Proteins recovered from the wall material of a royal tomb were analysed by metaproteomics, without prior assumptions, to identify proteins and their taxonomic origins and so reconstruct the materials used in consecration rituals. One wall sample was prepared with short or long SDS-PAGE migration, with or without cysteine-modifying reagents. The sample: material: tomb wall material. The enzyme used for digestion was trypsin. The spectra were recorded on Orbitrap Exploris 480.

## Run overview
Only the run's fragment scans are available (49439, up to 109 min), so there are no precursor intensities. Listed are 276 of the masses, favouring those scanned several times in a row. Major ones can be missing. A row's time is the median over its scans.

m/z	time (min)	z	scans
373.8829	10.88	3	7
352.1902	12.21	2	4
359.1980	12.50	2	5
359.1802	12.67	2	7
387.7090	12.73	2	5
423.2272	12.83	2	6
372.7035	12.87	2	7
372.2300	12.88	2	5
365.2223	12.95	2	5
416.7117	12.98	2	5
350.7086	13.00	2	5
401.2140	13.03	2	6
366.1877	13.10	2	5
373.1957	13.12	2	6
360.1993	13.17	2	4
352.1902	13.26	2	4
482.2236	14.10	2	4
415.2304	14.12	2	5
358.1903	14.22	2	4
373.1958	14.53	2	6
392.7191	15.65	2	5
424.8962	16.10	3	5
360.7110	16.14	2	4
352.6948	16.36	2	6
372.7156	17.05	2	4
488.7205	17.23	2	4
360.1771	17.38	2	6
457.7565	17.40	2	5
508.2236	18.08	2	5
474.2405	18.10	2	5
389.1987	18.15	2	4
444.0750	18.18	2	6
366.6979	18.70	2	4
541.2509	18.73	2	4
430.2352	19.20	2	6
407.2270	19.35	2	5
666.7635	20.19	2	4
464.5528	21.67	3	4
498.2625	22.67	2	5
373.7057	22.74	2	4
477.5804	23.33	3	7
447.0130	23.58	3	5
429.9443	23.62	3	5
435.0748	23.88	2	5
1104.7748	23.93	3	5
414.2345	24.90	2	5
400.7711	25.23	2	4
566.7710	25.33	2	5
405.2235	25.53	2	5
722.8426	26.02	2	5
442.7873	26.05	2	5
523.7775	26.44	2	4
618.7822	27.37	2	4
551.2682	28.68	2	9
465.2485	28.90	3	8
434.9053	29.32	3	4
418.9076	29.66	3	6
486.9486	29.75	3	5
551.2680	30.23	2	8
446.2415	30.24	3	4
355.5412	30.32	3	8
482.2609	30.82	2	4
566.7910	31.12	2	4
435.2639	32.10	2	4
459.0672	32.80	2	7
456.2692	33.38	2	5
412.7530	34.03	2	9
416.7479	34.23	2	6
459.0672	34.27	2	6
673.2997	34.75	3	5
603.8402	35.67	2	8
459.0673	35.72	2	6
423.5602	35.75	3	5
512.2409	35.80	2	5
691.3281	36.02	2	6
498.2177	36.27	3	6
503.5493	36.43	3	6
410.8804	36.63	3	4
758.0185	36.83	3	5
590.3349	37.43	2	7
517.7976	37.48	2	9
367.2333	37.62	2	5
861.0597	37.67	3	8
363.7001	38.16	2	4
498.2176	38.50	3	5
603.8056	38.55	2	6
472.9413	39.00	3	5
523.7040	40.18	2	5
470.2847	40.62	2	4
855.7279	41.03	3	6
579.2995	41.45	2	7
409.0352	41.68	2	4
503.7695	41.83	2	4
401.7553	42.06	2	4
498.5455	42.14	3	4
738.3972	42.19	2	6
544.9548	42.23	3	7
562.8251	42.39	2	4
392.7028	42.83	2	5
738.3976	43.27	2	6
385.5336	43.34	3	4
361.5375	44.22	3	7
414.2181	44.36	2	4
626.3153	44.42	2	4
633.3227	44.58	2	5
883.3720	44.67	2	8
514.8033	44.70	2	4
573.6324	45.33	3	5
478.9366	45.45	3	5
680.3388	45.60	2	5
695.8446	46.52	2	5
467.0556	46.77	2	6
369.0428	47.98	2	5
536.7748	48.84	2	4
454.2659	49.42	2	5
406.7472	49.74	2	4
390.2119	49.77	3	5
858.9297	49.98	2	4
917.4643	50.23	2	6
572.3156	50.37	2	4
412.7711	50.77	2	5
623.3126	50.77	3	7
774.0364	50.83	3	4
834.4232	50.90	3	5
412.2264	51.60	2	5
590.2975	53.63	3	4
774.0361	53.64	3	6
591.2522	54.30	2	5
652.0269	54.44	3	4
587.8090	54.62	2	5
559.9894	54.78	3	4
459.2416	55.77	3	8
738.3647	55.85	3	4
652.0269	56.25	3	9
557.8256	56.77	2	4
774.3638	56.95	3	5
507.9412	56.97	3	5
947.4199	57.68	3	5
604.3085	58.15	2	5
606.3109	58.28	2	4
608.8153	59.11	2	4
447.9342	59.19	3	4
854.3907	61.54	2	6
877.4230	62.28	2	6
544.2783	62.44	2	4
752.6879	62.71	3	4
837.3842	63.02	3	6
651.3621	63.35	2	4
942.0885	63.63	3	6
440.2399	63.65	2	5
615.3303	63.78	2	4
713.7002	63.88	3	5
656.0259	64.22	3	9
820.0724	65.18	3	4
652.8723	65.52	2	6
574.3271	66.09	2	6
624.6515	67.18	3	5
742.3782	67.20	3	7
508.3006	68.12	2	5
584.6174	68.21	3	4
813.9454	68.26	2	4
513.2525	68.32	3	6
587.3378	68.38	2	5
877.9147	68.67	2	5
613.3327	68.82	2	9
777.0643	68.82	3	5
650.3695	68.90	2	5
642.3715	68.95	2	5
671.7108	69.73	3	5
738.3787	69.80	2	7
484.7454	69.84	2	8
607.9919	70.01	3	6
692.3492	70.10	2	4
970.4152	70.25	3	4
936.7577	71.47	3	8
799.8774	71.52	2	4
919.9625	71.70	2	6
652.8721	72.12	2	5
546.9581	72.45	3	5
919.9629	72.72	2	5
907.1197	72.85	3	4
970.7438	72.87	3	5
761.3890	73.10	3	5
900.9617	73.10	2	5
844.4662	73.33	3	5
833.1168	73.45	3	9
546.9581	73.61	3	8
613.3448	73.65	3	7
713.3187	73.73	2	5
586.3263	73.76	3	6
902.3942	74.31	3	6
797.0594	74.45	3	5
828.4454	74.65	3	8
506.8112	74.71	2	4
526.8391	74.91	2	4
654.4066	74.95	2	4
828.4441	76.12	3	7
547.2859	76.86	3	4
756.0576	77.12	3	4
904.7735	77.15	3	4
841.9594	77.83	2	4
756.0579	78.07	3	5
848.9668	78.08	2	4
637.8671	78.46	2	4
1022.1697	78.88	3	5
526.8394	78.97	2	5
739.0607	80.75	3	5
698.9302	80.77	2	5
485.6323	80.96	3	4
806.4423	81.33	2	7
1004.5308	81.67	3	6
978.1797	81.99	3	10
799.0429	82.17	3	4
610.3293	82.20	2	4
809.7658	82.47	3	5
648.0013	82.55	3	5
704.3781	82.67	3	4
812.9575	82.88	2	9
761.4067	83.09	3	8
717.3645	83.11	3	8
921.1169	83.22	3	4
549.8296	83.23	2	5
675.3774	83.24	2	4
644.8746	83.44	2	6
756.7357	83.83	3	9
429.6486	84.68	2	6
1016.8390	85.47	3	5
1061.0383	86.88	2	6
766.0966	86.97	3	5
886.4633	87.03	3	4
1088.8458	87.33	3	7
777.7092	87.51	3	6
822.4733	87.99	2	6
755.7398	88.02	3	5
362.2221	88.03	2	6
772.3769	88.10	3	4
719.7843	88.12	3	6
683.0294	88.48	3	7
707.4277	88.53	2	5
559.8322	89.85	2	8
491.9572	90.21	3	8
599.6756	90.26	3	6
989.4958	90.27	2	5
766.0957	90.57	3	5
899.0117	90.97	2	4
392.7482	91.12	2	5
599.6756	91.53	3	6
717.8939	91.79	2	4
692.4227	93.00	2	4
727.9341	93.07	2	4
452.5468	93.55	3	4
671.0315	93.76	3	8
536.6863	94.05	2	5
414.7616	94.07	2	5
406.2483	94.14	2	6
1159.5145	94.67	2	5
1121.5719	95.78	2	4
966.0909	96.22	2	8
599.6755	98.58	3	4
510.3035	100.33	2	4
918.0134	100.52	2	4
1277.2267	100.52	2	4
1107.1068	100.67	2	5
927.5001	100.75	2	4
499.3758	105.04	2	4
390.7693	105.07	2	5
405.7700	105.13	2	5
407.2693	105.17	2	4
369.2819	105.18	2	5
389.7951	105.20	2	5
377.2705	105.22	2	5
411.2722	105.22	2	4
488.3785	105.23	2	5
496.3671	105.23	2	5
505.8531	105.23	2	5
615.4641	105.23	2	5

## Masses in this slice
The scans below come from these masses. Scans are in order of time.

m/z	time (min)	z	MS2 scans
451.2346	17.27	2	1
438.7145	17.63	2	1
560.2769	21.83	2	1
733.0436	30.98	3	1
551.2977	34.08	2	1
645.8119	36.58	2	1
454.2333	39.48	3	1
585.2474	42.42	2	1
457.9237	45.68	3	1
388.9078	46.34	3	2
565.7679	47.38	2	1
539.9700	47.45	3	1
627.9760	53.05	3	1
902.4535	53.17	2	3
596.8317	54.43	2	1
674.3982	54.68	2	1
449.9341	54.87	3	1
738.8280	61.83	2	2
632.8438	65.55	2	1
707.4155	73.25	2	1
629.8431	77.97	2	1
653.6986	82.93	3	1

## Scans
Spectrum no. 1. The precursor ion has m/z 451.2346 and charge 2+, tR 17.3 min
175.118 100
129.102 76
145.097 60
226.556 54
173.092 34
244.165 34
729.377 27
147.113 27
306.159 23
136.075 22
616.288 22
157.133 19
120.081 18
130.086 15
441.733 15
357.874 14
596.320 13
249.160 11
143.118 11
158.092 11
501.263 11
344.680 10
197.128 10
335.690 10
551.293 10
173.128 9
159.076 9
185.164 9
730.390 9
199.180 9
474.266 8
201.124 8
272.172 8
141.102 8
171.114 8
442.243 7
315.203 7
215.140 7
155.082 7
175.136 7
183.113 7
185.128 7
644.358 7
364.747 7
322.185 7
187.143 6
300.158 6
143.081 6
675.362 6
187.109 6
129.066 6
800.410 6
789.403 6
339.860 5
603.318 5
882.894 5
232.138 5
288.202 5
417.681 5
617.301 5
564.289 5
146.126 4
What each peak is: {"y_1": 147.113, "y_2": 244.165, "y_3": 315.203, "y_5": 501.263, "y_6": 616.288, "y_7": 729.377, "y_8": 800.410, "b_2": 173.092, "y_1-H2O": 129.102, "y_1-NH3": 130.086, "b_2-H2O": 155.082, "a_2": 145.097}
Sequence: TAIDGEAPK
Probability: 0.40
Could also be: TALDGEAPK (0.40); TALEENPK (0.15)

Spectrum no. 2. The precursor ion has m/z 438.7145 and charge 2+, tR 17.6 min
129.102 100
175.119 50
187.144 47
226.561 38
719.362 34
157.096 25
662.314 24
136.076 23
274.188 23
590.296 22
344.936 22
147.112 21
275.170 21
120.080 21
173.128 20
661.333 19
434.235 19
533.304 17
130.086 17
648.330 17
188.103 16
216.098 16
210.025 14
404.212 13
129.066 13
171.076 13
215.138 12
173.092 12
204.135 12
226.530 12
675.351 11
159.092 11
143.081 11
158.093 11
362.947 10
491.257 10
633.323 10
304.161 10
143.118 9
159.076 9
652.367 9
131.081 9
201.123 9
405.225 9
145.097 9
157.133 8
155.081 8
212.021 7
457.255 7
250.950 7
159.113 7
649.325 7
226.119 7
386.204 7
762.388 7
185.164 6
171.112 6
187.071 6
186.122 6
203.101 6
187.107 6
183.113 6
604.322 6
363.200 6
What each peak is: {"y_1": 147.112, "y_2": 204.135, "y_3": 275.170, "y_4": 404.212, "y_5": 590.296, "y_6": 661.333, "y_7": 762.388, "b_2": 216.098, "y_1-H2O": 129.102, "y_1-NH3": 130.086, "y_2-H2O": 186.122, "y_2-NH3": 187.107, "y_4-H2O": 386.204, "a_2": 188.103, "imm(W)": 159.092}
Sequence: NTAWQ(deam)AGK
Probability: 0.99

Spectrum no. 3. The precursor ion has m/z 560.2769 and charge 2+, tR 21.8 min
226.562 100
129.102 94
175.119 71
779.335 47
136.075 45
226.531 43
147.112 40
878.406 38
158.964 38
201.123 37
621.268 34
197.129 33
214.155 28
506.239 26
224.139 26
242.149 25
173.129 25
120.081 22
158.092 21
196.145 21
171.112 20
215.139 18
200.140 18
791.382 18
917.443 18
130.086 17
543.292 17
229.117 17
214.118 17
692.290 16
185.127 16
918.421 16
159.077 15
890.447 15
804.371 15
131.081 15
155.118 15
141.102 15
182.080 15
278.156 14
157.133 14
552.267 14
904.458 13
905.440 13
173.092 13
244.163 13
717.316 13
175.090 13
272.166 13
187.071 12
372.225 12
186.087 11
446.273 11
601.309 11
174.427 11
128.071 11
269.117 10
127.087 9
What each peak is: {"y_1": 147.112, "y_2": 278.156, "y_5": 506.239, "y_6": 621.268, "y_8": 779.335, "y_9": 878.406, "b_2": 242.149, "y_1-H2O": 129.102, "y_1-NH3": 130.086, "b_2-H2O": 224.139, "a_2": 214.155}
Sequence: QLVSAN(deam)GGNMK
Probability: 0.98

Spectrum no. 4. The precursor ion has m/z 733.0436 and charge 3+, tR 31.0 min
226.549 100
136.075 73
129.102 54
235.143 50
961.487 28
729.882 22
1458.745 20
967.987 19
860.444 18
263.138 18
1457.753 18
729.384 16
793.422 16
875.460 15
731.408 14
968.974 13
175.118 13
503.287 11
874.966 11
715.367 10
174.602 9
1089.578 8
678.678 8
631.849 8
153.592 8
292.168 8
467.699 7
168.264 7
What each peak is: {"y_1": 175.118, "y_5": 503.287, "y_7": 731.408, "y_8": 860.444, "y_9": 961.487, "y_10": 1089.578, "y_14": 1457.753, "y_14++": 729.384, "y_15++": 793.422, "y_16++": 874.966, "y_18++": 967.987, "b_2": 263.138, "a_2": 235.143, "imm(Y)": 136.075, "y_14++ isotope": 729.882, "y_16++ isotope": 875.460, "y_14 isotope": 1458.745}
Sequence: YVADYKPEAAKTEEVGTVAR
Probability: 0.99

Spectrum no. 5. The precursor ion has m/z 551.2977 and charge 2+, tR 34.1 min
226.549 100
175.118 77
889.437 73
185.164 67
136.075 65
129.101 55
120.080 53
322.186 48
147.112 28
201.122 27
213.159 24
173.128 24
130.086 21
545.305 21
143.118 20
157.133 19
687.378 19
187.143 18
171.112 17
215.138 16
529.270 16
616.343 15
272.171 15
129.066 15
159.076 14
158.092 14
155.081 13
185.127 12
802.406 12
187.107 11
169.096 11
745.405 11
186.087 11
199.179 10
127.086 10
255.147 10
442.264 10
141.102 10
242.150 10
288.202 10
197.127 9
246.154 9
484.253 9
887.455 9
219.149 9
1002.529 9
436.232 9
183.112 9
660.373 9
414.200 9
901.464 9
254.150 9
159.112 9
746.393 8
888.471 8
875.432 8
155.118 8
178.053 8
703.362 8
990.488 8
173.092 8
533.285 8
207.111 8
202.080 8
What each peak is: {"y_1": 175.118, "y_2": 246.154, "y_5": 545.305, "y_6": 616.343, "y_7": 687.378, "y_8": 802.406, "y_9": 889.437, "y_10": 1002.529, "b_2": 213.159, "y_1-NH3": 158.092, "a_2": 185.164}
Sequence: VLSDAAGEIAR
Probability: 0.98

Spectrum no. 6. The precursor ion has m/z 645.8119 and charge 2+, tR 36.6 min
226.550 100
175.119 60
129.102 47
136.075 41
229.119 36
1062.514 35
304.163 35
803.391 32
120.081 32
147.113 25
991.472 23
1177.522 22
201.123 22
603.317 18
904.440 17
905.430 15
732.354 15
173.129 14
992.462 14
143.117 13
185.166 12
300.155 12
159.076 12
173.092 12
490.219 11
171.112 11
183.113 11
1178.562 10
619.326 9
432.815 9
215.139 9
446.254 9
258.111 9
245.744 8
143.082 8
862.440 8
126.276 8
What each peak is: {"y_1": 175.119, "y_2": 304.163, "y_5": 603.317, "y_6": 732.354, "y_7": 803.391, "y_8": 904.440, "y_9": 991.472, "y_10": 1062.514, "y_11": 1177.522, "b_2": 229.119, "b_3": 300.155, "a_2": 201.123, "int AS": 159.076, "int TA": 173.092}
Sequence: IDASTAELADER
Probability: 0.99

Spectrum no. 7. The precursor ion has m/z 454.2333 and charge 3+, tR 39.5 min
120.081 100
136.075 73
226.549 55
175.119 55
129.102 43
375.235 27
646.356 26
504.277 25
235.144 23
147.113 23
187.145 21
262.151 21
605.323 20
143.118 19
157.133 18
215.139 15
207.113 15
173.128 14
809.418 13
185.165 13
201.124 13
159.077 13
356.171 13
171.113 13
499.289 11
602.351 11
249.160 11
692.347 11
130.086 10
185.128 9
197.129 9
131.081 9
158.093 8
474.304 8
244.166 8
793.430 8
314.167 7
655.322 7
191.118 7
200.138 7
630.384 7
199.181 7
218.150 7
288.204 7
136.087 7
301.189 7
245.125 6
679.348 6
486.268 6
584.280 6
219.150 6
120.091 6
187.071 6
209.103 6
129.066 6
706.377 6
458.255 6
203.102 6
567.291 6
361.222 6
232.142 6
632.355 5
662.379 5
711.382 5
What each peak is: {"y_1": 175.119, "y_2": 262.151, "y_3": 375.235, "y_4": 504.277, "y_5": 605.323, "y_6": 706.377, "b_3": 356.171, "b_5": 584.280, "b_6": 655.322, "y_1-NH3": 158.093, "y_2-NH3": 245.125, "y_4-H2O": 486.268, "a_2": 191.118, "imm(F)": 120.081}
Sequence: FAHLDATTELSR
Probability: 0.99

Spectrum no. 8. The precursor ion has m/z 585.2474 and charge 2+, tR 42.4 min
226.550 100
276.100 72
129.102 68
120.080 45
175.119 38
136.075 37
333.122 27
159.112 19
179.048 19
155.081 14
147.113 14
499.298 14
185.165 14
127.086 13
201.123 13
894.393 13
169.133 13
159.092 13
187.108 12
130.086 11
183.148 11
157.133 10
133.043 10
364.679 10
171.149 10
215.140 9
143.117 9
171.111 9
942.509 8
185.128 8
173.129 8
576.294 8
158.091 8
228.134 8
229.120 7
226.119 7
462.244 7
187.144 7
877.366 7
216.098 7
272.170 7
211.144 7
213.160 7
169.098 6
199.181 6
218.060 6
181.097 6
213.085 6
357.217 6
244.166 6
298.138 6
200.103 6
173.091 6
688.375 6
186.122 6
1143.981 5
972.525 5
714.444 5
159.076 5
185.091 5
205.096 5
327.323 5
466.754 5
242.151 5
What each peak is: {"y_1": 179.048, "y_2": 276.100, "y_3": 333.122, "b_3": 462.244, "b_4": 576.294, "b_7": 894.393, "b_7-NH3": 877.366, "imm(F)": 120.080, "imm(C(cam))": 133.043, "imm(W)": 159.092}
Sequence: KFWNTC(cam)GPC(cam)
Probability: 0.99

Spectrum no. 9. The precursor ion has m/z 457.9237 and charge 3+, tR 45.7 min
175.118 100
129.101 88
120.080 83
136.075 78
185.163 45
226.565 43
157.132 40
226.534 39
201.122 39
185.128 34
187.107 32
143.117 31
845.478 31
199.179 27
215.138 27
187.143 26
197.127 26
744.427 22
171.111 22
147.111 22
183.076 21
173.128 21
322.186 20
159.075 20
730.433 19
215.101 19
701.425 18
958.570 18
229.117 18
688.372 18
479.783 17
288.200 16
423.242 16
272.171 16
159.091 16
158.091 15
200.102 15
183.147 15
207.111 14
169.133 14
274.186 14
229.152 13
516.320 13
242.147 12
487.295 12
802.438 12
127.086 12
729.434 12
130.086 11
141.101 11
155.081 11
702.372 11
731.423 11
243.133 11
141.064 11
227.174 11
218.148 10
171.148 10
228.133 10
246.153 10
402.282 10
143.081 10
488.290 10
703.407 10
What each peak is: {"y_1": 175.118, "y_2": 274.186, "y_3": 402.282, "y_4": 516.320, "y_6": 744.427, "y_7": 845.478, "y_7++": 423.242, "y_8": 958.570, "y_8++": 479.783, "b_2": 200.102, "y_1-NH3": 158.091, "b_2-NH3": 183.076}
Sequence: AQDVLTDLNKVR
Probability: 0.99

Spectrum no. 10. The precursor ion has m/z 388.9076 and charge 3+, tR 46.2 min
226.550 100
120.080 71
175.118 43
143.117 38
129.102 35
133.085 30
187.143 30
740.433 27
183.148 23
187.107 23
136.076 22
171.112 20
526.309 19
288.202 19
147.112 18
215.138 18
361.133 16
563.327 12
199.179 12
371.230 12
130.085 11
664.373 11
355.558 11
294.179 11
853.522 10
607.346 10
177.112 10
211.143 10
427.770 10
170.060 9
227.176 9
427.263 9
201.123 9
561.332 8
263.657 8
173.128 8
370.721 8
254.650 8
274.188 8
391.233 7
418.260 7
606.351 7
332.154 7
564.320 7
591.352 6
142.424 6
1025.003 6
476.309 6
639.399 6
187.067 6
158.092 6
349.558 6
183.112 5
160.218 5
What each peak is: {"y_1": 175.118, "y_2": 288.202, "y_4": 526.309, "y_4++": 263.657, "y_6": 740.433, "y_6++": 370.721, "y_7": 853.522, "y_7++": 427.263, "b_6": 639.399, "y_1-NH3": 158.092, "y_4-H2O++": 254.650, "y_7-H2O++": 418.260, "b_3-H2O": 294.179, "a_2": 171.112}
Sequence: TPLLTIHTIR
Probability: 0.98

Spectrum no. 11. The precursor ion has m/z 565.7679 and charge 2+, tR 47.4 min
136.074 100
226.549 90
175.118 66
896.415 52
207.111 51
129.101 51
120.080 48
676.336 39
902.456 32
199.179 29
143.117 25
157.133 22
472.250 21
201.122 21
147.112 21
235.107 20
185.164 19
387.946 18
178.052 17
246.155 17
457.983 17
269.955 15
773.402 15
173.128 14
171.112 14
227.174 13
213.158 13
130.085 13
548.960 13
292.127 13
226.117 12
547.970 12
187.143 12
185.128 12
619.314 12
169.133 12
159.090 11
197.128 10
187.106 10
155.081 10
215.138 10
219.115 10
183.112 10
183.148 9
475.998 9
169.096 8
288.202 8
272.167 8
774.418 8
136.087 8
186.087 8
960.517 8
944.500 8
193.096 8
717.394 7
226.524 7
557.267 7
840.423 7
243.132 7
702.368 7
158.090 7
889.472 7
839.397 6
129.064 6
What each peak is: {"y_1": 175.118, "y_2": 246.155, "y_4": 472.250, "y_5": 619.314, "y_6": 676.336, "y_7": 839.397, "y_8": 896.415, "b_2": 235.107, "b_3": 292.127, "y_1-NH3": 158.090, "a_2": 207.111, "imm(F)": 120.080, "imm(Y)": 136.074}
Sequence: AYGYGFPEAR
Probability: 0.99

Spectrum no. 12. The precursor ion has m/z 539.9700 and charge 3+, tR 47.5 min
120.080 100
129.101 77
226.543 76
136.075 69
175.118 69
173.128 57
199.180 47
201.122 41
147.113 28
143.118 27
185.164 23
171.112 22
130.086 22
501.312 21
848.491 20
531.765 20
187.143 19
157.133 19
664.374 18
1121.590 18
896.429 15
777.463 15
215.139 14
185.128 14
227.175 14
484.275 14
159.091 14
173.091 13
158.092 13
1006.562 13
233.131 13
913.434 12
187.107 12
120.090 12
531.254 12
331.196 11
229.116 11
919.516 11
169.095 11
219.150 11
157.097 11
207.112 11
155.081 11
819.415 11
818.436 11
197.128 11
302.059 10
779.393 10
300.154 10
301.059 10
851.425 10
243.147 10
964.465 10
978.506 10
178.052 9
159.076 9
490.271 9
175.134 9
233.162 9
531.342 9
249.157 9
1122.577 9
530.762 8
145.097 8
What each peak is: {"y_1": 175.118, "y_4": 501.312, "y_5": 664.374, "y_6": 777.463, "y_7": 848.491, "y_9": 1006.562, "y_10": 1121.590, "b_2": 227.175, "y_1-NH3": 158.092, "a_2": 199.180, "imm(Y)": 136.075}
Sequence: ILGGGVDSAALYPTKR
Probability: 0.99

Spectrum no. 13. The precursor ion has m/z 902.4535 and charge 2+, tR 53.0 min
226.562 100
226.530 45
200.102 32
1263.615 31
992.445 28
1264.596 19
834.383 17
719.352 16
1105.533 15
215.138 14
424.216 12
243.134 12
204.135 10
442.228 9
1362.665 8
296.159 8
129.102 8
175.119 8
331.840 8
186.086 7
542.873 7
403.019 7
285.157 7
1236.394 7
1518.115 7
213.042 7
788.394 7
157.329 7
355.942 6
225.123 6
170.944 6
What each peak is: {"y_2": 204.135, "y_7": 719.352, "y_8": 834.383, "y_10": 992.445, "y_11": 1105.533, "y_13": 1263.615, "y_14": 1362.665, "b_2": 243.134, "b_4": 442.228, "y_1-H2O": 129.102, "b_2-H2O": 225.123, "b_3-H2O": 296.159, "b_4-H2O": 424.216, "a_2": 215.138, "int QVG": 285.157}
Sequence: EIAQVGTISAN(deam)GDETIGK
Probability: 0.90

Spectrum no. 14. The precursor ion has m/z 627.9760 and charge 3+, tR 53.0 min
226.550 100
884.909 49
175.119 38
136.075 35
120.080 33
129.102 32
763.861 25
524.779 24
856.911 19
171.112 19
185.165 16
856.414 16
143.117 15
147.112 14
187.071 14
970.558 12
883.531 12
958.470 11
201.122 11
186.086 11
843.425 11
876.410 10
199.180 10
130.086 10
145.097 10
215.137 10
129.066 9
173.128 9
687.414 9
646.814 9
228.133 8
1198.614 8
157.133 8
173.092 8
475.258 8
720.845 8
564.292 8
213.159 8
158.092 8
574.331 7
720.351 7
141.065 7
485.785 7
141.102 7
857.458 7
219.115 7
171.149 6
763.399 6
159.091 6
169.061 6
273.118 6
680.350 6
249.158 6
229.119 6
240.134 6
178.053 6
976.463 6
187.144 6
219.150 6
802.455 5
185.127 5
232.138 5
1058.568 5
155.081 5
What each peak is: {"y_1": 175.119, "y_7": 763.399, "y_9++": 524.779, "y_11++": 646.814, "y_12++": 720.351, "y_13++": 763.861, "y_15++": 856.414, "y_16++": 884.909, "b_2": 171.112, "b_3": 228.133, "y_1-NH3": 158.092, "y_16-NH3++": 876.410, "a_2": 143.117, "int GQS": 273.118, "imm(F)": 120.080, "y_15++ isotope": 856.911}
Sequence: LGGQSFEDERGIEFAAR
Probability: 0.99

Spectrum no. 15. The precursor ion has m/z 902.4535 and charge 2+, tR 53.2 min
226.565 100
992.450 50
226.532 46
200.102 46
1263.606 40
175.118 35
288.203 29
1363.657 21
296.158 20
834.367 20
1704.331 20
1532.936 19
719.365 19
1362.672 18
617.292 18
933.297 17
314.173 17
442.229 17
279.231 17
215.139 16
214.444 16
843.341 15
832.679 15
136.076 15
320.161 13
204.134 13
Same precursor as scan 13 and at about the same time. Recurring here: scan 13's b_4, y_2, y_7, y_10, y_13 and y_14.
What each peak is: {"y_2": 204.134, "y_7": 719.365, "y_10": 992.450, "y_13": 1263.606, "y_14": 1362.672, "b_3": 314.173, "b_4": 442.229, "b_3-H2O": 296.158, "a_2": 215.139}
Sequence: EIAQVGTISAN(deam)GDETIGK
Probability: 0.85

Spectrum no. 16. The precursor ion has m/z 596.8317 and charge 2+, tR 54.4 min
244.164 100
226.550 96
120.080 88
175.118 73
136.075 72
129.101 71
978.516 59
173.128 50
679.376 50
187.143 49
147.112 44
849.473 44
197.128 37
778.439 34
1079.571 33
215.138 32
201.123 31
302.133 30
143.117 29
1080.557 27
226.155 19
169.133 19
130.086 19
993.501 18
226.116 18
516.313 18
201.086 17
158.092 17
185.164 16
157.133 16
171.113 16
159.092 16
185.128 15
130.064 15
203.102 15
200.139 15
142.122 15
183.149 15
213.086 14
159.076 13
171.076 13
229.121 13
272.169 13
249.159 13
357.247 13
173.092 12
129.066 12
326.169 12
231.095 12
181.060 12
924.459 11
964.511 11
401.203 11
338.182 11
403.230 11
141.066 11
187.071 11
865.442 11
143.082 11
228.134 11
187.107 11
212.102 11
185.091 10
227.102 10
What each peak is: {"y_1": 175.118, "y_3": 403.230, "y_4": 516.313, "y_5": 679.376, "y_6": 778.439, "y_7": 849.473, "y_8": 978.516, "y_9": 1079.571, "b_2": 215.138, "y_1-NH3": 158.092, "b_2-H2O": 197.128, "b_3-H2O": 326.169, "a_2": 187.143, "int TEA": 302.133, "int TEAV": 401.203, "imm(Y)": 136.075}
Sequence: ITEAVYLVER
Probability: 0.99

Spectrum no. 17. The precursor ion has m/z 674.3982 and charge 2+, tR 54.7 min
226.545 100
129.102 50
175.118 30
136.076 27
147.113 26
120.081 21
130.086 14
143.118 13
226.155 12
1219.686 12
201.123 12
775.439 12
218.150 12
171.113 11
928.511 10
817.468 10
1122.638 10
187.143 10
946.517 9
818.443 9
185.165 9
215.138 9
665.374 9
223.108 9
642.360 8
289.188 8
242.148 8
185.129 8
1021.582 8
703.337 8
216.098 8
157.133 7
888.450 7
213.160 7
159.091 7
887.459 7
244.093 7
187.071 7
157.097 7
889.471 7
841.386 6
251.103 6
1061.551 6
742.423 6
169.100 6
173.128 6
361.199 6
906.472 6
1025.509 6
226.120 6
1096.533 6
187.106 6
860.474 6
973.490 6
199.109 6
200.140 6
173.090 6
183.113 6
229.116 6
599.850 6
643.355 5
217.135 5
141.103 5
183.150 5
What each peak is: {"y_1": 147.113, "y_2": 218.150, "y_3": 289.188, "y_9": 1021.582, "y_10": 1122.638, "y_11": 1219.686, "b_2": 226.155, "b_8": 946.517, "y_1-H2O": 129.102, "y_1-NH3": 130.086, "y_2-H2O": 200.140, "y_2-NH3": 201.123, "b_8-H2O": 928.511, "imm(Y)": 136.076}
Sequence: KPTYELLTLAAK
Probability: 0.99

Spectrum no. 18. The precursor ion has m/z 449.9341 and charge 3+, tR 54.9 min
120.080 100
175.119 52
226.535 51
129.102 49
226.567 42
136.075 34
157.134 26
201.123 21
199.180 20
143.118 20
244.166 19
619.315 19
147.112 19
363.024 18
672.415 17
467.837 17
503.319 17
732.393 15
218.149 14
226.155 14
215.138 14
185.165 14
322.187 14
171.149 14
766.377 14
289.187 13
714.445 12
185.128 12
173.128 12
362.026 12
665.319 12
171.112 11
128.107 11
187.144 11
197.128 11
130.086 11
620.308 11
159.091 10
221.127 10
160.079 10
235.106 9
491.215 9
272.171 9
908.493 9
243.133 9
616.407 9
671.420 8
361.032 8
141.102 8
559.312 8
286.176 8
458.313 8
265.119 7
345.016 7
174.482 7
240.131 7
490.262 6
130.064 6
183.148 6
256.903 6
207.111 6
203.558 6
The same neutral mass as scan 17, in a different charge state and at about the same time. The peaks in common include that scan's b_2, y_1, y_2 and y_3.
What each peak is: {"y_1": 147.112, "y_2": 218.149, "y_3": 289.187, "y_5": 503.319, "y_6": 616.407, "b_2": 226.155, "b_4": 490.262, "b_5": 619.315, "b_6": 732.393, "y_1-H2O": 129.102, "y_1-NH3": 130.086, "y_2-NH3": 201.123, "imm(Y)": 136.075}
Sequence: KPTYELLTLAAK
Probability: 0.99

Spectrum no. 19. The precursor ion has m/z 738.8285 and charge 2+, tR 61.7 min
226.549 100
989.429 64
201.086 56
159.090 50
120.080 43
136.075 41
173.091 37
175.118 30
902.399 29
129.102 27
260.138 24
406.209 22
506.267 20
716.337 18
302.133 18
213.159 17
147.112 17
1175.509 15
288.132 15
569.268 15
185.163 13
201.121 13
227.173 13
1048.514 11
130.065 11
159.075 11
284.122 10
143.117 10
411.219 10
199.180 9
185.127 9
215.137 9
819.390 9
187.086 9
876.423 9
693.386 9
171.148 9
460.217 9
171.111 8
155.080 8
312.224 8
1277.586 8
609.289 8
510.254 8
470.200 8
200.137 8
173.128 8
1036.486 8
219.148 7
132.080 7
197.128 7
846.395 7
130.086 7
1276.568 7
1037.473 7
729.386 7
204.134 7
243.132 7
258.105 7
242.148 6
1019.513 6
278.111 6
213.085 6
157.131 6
What each peak is: {"y_1": 147.112, "y_3": 406.209, "y_4": 569.268, "y_5": 716.337, "y_7": 902.399, "y_8": 989.429, "y_9": 1175.509, "y_10": 1276.568, "b_2": 201.086, "b_3": 302.133, "y_1-H2O": 129.102, "y_1-NH3": 130.086, "b_3-H2O": 284.122, "b_4-H2O": 470.200, "a_2": 173.091, "int TW-CO": 260.138, "int TW": 288.132, "imm(F)": 120.080, "imm(Y)": 136.075, "imm(W)": 159.090}
Sequence: AETWSGEFYC(cam)VK
Probability: 0.99

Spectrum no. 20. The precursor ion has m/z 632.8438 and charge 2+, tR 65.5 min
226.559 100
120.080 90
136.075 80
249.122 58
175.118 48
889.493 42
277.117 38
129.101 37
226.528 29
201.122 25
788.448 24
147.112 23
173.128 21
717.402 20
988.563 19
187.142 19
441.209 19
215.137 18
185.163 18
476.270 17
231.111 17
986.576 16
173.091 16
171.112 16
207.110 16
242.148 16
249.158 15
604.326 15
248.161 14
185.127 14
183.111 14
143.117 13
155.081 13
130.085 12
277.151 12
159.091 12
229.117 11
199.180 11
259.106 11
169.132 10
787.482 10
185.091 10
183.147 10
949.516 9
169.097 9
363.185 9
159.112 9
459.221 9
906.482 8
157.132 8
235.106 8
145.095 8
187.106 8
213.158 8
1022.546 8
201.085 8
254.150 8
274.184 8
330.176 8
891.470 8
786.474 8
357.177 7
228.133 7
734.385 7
What each peak is: {"y_1": 147.112, "y_2": 248.161, "y_3": 363.185, "y_4": 476.270, "y_5": 604.326, "y_6": 717.402, "y_7": 788.448, "y_8": 889.493, "y_9": 988.563, "b_2": 277.117, "y_1-H2O": 129.101, "y_1-NH3": 130.085, "b_2-H2O": 259.106, "b_4-H2O": 459.221, "a_2": 249.122, "int QLD": 357.177, "imm(F)": 120.080}
Sequence: EFVTALQLDTK
Probability: 0.65
Could also be: EFVTAIQLDTK (0.30)

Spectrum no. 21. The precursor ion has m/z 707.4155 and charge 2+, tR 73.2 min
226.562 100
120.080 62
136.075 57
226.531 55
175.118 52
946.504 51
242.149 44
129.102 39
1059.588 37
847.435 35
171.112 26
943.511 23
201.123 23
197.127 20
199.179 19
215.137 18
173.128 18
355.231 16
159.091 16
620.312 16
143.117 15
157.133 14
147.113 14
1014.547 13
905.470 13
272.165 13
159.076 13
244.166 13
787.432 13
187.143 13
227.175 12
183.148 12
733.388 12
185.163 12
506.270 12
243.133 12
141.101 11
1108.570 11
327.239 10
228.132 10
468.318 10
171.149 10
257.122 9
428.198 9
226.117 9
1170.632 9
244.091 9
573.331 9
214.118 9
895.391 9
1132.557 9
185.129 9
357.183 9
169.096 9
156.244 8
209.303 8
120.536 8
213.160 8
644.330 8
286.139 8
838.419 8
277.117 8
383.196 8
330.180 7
What each peak is: {"y_1": 175.118, "y_4": 506.270, "y_5": 620.312, "y_6": 733.388, "y_7": 847.435, "y_8": 946.504, "y_9": 1059.588, "b_2": 171.112, "b_3": 242.149, "b_4": 355.231, "b_5": 468.318, "a_2": 143.117, "a_4": 327.239, "imm(Y)": 136.075}
Sequence: IGAILVNINPAYR
Probability: 0.50
Could also be: LGAILVNINPAYR (0.50)

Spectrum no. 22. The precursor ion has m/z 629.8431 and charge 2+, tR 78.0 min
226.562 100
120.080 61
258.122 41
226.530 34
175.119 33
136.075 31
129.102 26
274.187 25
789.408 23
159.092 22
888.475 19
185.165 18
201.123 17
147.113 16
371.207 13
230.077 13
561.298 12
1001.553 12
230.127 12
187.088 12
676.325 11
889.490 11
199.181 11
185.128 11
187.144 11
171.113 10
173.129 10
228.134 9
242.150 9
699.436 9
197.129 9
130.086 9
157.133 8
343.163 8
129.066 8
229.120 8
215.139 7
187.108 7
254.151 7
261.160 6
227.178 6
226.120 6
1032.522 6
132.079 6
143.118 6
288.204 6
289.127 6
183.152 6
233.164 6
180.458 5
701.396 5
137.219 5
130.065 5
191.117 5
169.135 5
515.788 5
What each peak is: {"y_1": 175.119, "y_2": 274.187, "y_5": 561.298, "y_6": 676.325, "y_7": 789.408, "y_8": 888.475, "y_9": 1001.553, "b_2": 258.122, "b_3": 371.207, "a_2": 230.127, "imm(W)": 159.092}
Sequence: AWLVIDATDVR
Probability: 0.99

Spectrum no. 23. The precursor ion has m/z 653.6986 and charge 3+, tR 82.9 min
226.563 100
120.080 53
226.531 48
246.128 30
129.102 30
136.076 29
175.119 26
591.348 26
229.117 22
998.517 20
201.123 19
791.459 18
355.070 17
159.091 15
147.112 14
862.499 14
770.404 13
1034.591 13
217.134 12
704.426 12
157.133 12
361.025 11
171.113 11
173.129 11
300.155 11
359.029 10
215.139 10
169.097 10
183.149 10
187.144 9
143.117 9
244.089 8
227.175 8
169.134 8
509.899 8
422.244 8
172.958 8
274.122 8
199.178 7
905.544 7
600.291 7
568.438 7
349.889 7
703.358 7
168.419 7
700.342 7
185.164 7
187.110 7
What each peak is: {"y_1": 147.112, "y_5": 591.348, "y_6": 704.426, "y_7": 791.459, "y_8": 862.499, "b_2": 229.117, "b_3": 300.155, "b_8": 770.404, "b_10": 998.517, "y_1-H2O": 129.102, "a_2": 201.123, "int GEG": 244.089, "imm(F)": 120.080}
Sequence: LDAVKGEGLDVASLPFSLK
Probability: 0.99

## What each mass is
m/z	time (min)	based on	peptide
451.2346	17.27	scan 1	TAIDGEAPK (I or L uncertain)
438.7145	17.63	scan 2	NTAWQ(deam)AGK
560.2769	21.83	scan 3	QLVSAN(deam)GGNMK
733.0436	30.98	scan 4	YVADYKPEAAKTEEVGTVAR
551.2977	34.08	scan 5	VLSDAAGEIAR
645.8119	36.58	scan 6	IDASTAELADER
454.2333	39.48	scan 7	FAHLDATTELSR
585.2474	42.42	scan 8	KFWNTC(cam)GPC(cam)
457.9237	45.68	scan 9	AQDVLTDLNKVR
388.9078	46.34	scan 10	TPLLTIHTIR
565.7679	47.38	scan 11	AYGYGFPEAR
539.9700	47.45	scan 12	ILGGGVDSAALYPTKR
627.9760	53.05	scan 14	LGGQSFEDERGIEFAAR
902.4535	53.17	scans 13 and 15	EIAQVGTISAN(deam)GDETIGK
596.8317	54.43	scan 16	ITEAVYLVER
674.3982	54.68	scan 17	KPTYELLTLAAK
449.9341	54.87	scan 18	KPTYELLTLAAK
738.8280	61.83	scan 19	AETWSGEFYC(cam)VK
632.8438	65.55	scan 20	EFVTALQLDTK (I or L uncertain)
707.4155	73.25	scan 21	IGAILVNINPAYR (I or L uncertain)
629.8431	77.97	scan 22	AWLVIDATDVR
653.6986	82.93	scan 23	LDAVKGEGLDVASLPFSLK